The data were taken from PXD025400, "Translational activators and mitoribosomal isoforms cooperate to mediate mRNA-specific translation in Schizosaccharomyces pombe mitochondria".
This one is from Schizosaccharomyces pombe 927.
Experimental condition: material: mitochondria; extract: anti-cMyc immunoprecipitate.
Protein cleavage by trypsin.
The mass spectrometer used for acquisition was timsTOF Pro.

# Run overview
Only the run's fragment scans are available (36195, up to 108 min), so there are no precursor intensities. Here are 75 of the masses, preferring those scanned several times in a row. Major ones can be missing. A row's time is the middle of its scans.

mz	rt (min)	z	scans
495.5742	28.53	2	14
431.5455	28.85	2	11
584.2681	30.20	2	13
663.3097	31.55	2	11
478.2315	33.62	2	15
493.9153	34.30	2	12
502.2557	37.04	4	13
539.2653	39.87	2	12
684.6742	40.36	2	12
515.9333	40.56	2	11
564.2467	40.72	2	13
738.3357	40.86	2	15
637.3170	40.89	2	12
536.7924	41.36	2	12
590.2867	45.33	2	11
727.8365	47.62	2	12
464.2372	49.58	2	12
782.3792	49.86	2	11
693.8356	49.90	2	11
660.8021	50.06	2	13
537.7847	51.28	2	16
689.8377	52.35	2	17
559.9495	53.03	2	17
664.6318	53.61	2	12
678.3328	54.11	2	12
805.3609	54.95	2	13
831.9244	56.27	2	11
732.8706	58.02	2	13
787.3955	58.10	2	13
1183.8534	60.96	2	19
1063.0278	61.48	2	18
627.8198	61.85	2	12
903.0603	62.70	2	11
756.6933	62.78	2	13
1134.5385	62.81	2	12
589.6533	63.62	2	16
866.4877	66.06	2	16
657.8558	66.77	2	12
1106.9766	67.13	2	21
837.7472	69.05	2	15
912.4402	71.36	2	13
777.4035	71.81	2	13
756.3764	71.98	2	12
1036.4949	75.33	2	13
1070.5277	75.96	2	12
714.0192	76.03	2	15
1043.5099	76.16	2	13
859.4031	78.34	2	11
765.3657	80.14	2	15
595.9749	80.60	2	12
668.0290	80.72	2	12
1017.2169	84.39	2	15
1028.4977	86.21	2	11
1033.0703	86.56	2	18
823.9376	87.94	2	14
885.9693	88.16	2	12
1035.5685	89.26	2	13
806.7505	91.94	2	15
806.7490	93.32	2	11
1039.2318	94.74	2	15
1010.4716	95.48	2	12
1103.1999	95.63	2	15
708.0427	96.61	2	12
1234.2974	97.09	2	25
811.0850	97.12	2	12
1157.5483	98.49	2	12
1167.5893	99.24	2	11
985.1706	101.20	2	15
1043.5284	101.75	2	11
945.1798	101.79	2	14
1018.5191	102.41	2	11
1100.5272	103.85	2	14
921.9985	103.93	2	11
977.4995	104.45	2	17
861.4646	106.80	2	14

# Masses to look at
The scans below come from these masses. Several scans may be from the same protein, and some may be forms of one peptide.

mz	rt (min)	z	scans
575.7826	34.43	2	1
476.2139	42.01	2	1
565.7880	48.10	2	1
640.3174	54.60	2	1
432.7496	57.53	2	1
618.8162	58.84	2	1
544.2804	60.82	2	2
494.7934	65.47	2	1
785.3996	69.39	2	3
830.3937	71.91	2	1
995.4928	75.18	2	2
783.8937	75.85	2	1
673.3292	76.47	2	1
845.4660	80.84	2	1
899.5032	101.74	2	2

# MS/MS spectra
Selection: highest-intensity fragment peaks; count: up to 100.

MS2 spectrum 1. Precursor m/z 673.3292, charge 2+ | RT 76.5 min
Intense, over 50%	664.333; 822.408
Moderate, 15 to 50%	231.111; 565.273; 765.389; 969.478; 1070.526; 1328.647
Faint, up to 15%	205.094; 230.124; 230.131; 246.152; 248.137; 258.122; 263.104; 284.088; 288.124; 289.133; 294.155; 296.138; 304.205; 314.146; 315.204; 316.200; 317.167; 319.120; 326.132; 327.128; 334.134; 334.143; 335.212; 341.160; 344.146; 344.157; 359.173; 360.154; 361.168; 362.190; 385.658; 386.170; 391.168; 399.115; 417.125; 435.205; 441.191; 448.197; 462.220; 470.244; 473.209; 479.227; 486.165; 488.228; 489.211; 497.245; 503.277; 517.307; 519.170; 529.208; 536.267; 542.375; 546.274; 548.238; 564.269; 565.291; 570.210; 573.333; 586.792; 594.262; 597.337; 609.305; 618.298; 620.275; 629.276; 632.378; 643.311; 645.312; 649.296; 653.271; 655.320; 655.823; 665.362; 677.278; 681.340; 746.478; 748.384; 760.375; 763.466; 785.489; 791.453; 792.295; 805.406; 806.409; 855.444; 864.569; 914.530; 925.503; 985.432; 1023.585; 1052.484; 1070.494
Interpreted peaks: y2 246.15, a2 248.14, b2-H2O 258.12, internal FD 263.10, y3-NH3 344.16, b3-H2O 359.17, b3-NH3 360.15, y5 565.27, y11 2+ 609.31, y6 664.33, y7 765.39, y8 822.41, y9 969.48, y10 1070.53
Hits:
1) QFTFGTVGFDAR 99%
Source protein: Cytochrome c oxidase subunit 12, mitochondrial (cox12, O94581)

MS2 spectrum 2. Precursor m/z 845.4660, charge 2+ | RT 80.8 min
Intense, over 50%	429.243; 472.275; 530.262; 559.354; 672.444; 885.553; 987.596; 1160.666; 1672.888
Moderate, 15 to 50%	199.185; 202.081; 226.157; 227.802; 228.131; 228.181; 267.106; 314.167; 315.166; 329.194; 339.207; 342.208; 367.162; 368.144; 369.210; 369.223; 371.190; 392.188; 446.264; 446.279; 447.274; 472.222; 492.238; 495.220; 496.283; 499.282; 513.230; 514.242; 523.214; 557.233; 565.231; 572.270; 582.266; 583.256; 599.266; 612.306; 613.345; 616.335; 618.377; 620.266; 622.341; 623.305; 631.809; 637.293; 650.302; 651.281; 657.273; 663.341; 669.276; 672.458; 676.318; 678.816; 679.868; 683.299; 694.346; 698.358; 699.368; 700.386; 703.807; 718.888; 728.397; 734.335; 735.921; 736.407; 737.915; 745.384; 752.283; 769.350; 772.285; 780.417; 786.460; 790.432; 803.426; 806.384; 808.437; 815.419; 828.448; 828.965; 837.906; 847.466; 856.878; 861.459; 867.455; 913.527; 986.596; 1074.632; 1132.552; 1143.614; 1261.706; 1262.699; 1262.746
Interpreted peaks: b2 202.08, b3 315.17, y3-NH3 342.21, y4-NH3 429.24, y4 446.28, b5-NH3 513.23, b5 530.26, y5 559.35, y6 672.44, y13-NH3 2+ 679.87, y14-H2O 2+ 735.92, y14-NH3 2+ 736.41, y8 885.55, y9 986.60, y11-NH3 1143.61, y11 1160.67, y12 1261.71
Hits:
1) SNLNTSSTNVLLSALR 99%
Source protein: Pof6 interactor protein 1 (sip1, O42998)

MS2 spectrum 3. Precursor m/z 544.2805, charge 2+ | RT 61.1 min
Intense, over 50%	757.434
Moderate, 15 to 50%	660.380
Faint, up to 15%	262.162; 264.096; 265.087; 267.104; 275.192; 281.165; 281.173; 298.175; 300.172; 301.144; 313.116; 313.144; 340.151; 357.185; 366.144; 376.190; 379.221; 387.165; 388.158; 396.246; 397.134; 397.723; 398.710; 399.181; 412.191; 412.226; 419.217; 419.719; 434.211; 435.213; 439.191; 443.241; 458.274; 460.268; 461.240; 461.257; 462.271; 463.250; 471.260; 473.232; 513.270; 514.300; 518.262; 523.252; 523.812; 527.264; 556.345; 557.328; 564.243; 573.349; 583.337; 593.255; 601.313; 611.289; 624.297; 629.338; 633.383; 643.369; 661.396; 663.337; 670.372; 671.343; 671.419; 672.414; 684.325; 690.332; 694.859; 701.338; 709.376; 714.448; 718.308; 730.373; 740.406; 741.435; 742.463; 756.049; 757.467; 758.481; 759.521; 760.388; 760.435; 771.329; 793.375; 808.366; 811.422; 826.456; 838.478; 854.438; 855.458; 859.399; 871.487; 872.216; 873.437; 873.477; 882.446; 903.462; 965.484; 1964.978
Interpreted peaks: internal PSL 298.18, internal LW 300.17, b3-H2O 313.12, y6 2+ 379.22, y3-NH3 443.24, y3 460.27, y4 573.35, y5 660.38, y6-NH3 740.41, y6 757.43, y7 871.49
Hits:
1) DTNPSLWVR 99%
Source protein: UDP-galactose transporter (gms1, P87041)

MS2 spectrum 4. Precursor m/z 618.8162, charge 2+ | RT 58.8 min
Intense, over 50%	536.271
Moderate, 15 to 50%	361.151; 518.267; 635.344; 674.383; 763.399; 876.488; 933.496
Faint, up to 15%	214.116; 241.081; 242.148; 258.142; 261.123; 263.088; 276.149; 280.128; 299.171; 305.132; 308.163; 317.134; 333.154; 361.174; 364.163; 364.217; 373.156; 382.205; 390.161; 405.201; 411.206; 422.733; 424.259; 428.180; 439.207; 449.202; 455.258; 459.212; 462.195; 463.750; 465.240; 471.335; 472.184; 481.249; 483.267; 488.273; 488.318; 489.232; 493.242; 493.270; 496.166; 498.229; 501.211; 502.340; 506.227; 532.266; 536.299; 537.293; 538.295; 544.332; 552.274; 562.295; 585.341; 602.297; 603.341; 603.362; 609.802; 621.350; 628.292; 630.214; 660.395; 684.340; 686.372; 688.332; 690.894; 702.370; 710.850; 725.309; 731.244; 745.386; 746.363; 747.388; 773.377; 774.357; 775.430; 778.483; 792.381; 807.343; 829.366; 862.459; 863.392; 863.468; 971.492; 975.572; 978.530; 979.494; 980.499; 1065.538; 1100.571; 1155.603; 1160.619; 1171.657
Interpreted peaks: y8-H2O 2+ 422.73, b5 462.20, y4 488.32, y5-H2O 585.34, y5 603.34, precursor-H2O 2+ 609.80, y6 674.38, y7 775.43, y8 862.46, y9 933.50
Hits:
1) TAMASTADILSR 90%
Source protein: Pof6 interactor protein 1 (sip1, O42998)

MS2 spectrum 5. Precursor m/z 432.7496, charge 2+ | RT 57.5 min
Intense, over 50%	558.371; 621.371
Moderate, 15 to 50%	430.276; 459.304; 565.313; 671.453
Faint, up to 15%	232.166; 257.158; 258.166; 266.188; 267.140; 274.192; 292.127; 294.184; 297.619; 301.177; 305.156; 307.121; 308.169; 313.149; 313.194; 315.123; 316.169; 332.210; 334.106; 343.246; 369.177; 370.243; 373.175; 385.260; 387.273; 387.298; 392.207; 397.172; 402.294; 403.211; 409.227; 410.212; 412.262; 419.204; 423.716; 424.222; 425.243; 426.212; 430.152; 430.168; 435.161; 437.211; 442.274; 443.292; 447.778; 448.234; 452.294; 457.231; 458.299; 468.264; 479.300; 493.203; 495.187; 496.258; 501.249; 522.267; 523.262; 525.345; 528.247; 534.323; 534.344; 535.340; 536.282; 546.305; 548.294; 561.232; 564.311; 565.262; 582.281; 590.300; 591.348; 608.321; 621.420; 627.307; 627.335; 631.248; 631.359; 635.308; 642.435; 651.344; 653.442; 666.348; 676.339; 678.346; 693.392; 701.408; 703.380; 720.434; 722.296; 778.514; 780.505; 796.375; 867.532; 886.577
Interpreted peaks: y2-NH3 257.16, y2 274.19, b4-H2O 313.15, y3-NH3 370.24, y3 387.27, y4 534.34, y5 621.37, y6 720.43
Hits:
1) SGVSFIVR 99%
Source protein: Mitochondrial translation ATP-dependent RNA helicase mrh5 (mrh5, O74356)

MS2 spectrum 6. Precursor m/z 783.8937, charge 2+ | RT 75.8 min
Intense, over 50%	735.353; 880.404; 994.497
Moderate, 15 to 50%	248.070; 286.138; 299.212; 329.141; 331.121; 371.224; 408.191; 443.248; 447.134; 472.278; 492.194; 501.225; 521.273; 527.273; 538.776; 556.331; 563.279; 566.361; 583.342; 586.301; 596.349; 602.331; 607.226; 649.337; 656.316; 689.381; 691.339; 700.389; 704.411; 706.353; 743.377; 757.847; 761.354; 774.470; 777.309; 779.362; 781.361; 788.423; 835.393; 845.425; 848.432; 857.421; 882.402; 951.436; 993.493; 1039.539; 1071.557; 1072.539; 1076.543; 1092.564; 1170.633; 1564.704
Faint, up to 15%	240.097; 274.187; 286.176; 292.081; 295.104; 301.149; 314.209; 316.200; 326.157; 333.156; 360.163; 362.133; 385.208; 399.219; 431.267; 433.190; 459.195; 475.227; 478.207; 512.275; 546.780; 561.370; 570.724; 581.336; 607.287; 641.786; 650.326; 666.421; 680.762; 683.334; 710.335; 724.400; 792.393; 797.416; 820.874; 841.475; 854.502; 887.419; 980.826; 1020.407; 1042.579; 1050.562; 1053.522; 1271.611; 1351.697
Interpreted peaks: y3 408.19, b4 475.23, y4 521.27, y9 2+ 546.78, y5 650.33, y6-H2O 761.35, y6 779.36, b7 788.42, y7 880.40, y8 993.49, y9 1092.56
Hits:
1) IMTEVLTEELC(cam)TK 99%
Source protein: Pof6 interactor protein 1 (sip1, O42998)
Likely co-fragmented peptide: SC(cam)MLDLIQTTEEK, 2+, precursor 784.37. Ions: b2 248.07, b4 492.19, b5 607.23, y6 735.35, y7 848.43, y9 1076.54

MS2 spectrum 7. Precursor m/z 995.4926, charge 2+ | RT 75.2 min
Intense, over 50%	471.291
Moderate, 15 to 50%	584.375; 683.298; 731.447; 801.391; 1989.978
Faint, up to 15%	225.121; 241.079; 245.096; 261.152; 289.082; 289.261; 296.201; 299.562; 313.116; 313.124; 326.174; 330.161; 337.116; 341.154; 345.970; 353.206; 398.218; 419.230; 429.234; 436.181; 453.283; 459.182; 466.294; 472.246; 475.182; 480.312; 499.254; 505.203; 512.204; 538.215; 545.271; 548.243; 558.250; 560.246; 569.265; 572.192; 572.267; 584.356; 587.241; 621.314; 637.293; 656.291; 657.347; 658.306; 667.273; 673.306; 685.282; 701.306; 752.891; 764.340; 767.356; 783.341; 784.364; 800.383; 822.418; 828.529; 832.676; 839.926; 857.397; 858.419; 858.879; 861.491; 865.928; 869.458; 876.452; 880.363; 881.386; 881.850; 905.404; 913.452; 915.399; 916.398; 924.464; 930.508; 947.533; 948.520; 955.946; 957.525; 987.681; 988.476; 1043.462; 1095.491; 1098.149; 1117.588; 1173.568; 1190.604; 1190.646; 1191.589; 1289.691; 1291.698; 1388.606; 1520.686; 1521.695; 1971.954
Interpreted peaks: b2-H2O 225.12, y2 261.15, b3 330.16, y4-H2O 453.28, internal SNQE 459.18, y4 471.29, b5 572.27, y5 584.38, b6-H2O 683.30, b6 701.31, y6 731.45, b7-NH3 783.34, b7 800.38, y15-NH3 2+ 865.93, y8-NH3 930.51, y8 947.53, b9 1043.46, y10-NH3 1173.57, y10 1190.60, y11 1289.69, b12-H2O 1388.61, precursor 1989.98
Hits:
1) ELSNQEVNESEFLPLNK 99%
Source protein: Probable threonine--tRNA ligase, mitochondrial (SPAC24C9.09, O13969)

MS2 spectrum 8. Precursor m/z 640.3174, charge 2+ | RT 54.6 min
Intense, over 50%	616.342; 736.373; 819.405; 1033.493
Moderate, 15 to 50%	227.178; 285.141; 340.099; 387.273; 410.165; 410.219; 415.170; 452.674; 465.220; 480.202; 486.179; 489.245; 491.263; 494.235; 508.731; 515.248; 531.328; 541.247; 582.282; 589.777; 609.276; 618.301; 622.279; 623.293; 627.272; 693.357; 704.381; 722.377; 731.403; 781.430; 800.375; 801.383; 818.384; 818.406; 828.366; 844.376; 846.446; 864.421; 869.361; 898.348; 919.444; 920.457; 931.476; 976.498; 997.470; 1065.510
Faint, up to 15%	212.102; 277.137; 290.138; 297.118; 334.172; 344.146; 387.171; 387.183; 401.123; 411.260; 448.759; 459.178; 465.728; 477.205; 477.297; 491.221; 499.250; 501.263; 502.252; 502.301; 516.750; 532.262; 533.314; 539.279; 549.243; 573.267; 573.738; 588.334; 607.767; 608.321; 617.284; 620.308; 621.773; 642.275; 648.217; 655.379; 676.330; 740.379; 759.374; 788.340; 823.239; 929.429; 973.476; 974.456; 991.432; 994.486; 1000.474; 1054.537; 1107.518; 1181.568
Interpreted peaks: y3 387.27, y4 502.30, y9-NH3 2+ 508.73, y5 616.34, y7-NH3 801.38, y7 818.41, y8 919.44, y9 1033.49
Hits:
1) VFNTDSNDLVR 99%
Source protein: Pof6 interactor protein 1 (sip1, O42998)

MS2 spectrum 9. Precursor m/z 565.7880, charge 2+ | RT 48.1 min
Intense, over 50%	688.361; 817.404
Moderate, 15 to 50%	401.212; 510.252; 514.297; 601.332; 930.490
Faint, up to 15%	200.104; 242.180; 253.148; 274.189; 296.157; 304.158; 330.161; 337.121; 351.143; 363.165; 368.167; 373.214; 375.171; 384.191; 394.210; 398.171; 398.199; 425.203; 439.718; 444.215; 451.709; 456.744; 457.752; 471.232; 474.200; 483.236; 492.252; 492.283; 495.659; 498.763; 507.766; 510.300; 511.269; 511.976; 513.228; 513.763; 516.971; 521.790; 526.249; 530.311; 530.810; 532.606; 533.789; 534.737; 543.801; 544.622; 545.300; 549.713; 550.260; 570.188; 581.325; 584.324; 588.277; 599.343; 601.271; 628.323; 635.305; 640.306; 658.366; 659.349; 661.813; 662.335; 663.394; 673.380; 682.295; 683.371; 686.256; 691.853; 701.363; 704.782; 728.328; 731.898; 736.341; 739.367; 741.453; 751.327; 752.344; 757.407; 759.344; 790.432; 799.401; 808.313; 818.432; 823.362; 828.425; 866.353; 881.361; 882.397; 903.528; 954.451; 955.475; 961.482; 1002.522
Interpreted peaks: b3-H2O 296.16, y2 304.16, y3-NH3 384.19, y3 401.21, b4-H2O 425.20, y8-H2O 2+ 456.74, y9-H2O 2+ 492.25, y4 514.30, y5 601.33, y6 688.36, y7-H2O 799.40, y7 817.40, y8 930.49
Hits:
1) EALESSLPER 99%
Source protein: Pof6 interactor protein 1 (sip1, O42998)

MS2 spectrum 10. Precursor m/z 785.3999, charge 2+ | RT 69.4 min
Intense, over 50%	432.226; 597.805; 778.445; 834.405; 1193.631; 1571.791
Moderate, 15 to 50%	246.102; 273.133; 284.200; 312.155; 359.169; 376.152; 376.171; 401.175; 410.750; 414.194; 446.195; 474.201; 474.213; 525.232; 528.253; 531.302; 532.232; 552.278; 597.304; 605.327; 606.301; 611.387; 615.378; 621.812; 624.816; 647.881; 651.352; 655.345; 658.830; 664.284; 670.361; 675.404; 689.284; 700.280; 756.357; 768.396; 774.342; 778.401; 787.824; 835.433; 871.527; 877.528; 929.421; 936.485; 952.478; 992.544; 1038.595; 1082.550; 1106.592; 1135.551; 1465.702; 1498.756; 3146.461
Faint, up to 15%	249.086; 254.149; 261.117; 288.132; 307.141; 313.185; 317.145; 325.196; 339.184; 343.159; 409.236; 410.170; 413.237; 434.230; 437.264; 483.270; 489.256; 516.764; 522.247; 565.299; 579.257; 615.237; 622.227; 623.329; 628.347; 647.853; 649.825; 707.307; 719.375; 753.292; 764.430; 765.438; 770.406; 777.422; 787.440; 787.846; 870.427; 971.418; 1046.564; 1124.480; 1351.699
Interpreted peaks: b3-H2O 288.13, b4-H2O 359.17, b5-H2O 446.20, y10 2+ 597.30, y5 615.38, b8-H2O 774.34, y6 778.45, y7 877.53, y8 992.54, y9 1106.59, y10 1193.63, y12 1351.70, y13 1498.76
Hits:
1) AFSASNDVYQNIIK 99%
Source protein: Homoserine dehydrogenase (hom6, O94671)

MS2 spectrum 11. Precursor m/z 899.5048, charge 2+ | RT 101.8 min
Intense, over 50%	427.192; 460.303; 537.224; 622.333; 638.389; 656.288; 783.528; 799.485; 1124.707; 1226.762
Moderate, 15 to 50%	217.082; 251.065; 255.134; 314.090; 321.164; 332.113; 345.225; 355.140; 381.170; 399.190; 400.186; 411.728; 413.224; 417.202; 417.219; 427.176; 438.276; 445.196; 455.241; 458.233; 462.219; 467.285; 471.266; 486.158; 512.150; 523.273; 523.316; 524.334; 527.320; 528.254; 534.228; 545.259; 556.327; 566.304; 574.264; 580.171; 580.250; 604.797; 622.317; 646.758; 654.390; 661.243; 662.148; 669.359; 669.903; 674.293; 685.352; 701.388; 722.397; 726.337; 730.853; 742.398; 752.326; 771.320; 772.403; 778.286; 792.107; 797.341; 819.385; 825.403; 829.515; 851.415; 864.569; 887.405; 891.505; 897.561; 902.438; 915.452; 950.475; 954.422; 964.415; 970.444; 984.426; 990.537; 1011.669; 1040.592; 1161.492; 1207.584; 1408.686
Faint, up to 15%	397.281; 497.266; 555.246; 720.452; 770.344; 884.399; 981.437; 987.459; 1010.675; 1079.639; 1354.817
Interpreted peaks: a2 217.08, b3 332.11, a4 417.20, b4-H2O 427.18, b4 445.20, b5-H2O 555.25, b6-H2O 656.29, b6 674.29, b7-H2O 770.34, b7-NH3 771.32, y7 783.53, b8-NH3 884.40, y8 897.56, y9 1010.68, y10 1124.71, b11-H2O 1207.58, b13-NH3 1408.69
Hits:
1) EDSLQTNLNPLLSLIK 90%
Source protein: Pof6 interactor protein 1 (sip1, O42998)

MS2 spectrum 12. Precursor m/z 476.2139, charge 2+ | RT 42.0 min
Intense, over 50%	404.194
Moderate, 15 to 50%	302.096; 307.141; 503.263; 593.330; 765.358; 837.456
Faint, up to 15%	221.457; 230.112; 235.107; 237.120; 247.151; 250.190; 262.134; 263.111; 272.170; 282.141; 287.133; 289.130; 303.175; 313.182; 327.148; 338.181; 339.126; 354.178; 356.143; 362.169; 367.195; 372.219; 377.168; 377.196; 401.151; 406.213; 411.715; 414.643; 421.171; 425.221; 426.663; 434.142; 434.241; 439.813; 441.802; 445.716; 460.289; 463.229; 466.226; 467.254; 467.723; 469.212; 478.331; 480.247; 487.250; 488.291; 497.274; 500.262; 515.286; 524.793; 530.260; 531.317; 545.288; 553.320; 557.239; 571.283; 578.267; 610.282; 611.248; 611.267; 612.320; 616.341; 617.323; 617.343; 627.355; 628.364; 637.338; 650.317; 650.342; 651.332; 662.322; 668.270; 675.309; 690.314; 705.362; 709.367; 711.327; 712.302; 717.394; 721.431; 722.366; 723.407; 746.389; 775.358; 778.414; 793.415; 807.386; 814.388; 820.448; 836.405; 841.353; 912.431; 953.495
Interpreted peaks: y2-H2O 289.13, b3 302.10, y2 307.14, internal DFV 362.17, y3 404.19, y4 503.26, y6 765.36
Hits:
1) GEDFVPC(cam)K 99%
Source protein: Cytochrome c oxidase subunit 12, mitochondrial (cox12, O94581)

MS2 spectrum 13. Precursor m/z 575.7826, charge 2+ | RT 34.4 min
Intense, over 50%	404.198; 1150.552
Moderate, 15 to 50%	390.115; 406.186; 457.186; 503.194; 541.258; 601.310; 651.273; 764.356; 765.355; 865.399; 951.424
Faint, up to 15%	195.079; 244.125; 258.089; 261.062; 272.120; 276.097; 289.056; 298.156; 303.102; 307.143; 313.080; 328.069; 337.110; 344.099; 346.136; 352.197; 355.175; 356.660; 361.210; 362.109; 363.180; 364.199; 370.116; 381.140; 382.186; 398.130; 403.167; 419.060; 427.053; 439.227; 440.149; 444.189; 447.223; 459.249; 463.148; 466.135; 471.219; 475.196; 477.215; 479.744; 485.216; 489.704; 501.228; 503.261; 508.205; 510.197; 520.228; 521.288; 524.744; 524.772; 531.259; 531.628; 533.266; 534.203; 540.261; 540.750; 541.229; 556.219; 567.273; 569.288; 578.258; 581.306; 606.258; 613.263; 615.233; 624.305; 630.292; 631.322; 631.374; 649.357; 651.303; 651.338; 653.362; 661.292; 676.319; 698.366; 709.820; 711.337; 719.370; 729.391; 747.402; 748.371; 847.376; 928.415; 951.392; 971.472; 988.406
Relative to scan 12, the neutral mass is about 199.14 Da heavier. Recurring here: scan 12's y2, y3, y4 and y6. Moved by the same mass: that scan's b3 to 501.23 (b5 here).
Interpreted peaks: y2 307.14, y3 404.20, b5 501.23, y4 503.26, y9-H2O 2+ 531.26, y9 2+ 540.26, precursor-NH3 2+ 567.27, b6-H2O 630.29, y6 765.36, y8 951.42, precursor 1150.55
Hits:
1) AKGEDFVPC(cam)K 99%
Source protein: Cytochrome c oxidase subunit 12, mitochondrial (cox12, O94581)

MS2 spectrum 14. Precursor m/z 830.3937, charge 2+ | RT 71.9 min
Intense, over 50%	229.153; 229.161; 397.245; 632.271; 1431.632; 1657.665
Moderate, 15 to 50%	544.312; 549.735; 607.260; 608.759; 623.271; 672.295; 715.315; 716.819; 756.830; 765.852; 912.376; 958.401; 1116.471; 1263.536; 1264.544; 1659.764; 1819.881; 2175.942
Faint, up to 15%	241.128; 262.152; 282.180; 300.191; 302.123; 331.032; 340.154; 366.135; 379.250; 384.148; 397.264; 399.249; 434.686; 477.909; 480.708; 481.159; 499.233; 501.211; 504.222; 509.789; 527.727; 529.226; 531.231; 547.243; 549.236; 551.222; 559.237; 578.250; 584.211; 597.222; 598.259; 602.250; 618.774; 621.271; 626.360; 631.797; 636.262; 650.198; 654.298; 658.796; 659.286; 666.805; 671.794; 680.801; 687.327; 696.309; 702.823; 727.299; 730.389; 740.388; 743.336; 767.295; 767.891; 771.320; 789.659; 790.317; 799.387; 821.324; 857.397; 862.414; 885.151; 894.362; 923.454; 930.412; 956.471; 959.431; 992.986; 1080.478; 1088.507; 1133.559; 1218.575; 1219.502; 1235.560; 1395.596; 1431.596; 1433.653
Interpreted peaks: y2 229.15, y3-H2O 282.18, y3 300.19, y4 397.25, y5 544.31, b9-H2O 2+ 549.74, b10-H2O 2+ 623.27, b10 2+ 632.27, b11-H2O 2+ 671.79, b11-NH3 2+ 672.30, b11 2+ 680.80, b5 715.32, y8-NH3 799.39, a7 930.41, b7 958.40, b9 1116.47, b10 1263.54, b10 13C 1264.54, b12 1431.63
Hits:
1) WDEQRENGTFPAPI 90%
Source protein: Cytochrome c oxidase subunit 12, mitochondrial (cox12, O94581)

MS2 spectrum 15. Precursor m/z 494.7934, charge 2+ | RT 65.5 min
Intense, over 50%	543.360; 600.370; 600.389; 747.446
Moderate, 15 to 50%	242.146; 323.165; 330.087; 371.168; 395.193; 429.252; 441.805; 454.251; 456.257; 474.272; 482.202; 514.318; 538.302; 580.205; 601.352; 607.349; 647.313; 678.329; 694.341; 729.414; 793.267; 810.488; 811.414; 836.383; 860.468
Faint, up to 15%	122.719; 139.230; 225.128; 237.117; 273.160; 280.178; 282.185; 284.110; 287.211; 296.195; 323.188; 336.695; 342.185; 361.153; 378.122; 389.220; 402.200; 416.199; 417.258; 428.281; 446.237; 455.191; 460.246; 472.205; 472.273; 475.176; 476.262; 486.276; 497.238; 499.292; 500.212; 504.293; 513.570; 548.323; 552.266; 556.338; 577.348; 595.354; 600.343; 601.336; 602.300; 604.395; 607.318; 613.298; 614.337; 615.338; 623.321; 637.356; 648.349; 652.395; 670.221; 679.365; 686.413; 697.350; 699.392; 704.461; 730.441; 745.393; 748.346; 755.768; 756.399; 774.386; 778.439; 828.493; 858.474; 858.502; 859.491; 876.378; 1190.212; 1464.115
Interpreted peaks: b2 242.15, b3 389.22, y4-H2O 428.28, y8-H2O 2+ 429.25, b4 446.24, precursor-NH3 2+ 486.28, y5 543.36, y6 600.37, b6-NH3 613.30, y7 747.45, y8-NH3 858.47
Hits:
1) LQFGPSLVK 90%
Source protein: Pof6 interactor protein 1 (sip1, O42998)

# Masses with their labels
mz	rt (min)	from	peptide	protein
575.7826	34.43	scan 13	AKGEDFVPC(cam)K	cox12
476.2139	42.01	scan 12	GEDFVPC(cam)K	cox12
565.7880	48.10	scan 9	EALESSLPER	sip1
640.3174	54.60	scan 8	VFNTDSNDLVR	sip1
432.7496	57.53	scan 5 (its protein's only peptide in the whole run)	SGVSFIVR	mrh5 (rests on one peptide)
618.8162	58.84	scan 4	TAMASTADILSR	sip1
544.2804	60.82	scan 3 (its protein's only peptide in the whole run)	DTNPSLWVR	gms1 (rests on one peptide)
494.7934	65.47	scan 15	LQFGPSLVK	sip1
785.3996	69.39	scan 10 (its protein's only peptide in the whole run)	AFSASNDVYQNIIK	hom6 (rests on one peptide)
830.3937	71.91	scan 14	WDEQRENGTFPAPI	cox12
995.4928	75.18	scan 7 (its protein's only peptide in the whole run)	ELSNQEVNESEFLPLNK	SPAC24C9.09 (rests on one peptide)
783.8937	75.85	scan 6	IMTEVLTEELC(cam)TK	sip1
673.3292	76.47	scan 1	QFTFGTVGFDAR	cox12
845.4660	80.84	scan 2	SNLNTSSTNVLLSALR	sip1
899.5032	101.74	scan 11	EDSLQTNLNPLLSLIK	sip1

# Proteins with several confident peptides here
- Scans 1, 12, 13 and 14: 4 peptides of Cytochrome c oxidase subunit 12, mitochondrial (cox12, O94581). These scans cover residues 12-23, 46-55 and 73-86 of its 86 residues.
- Scans 2, 4, 6, 8, 9, 11 and 15: 7 peptides of Pof6 interactor protein 1 (sip1, O42998). These scans cover residues 43-58, 181-196, 405-416, 946-956, 1347-1356, 1419-1427 and 1534-1546 of its 1919 residues.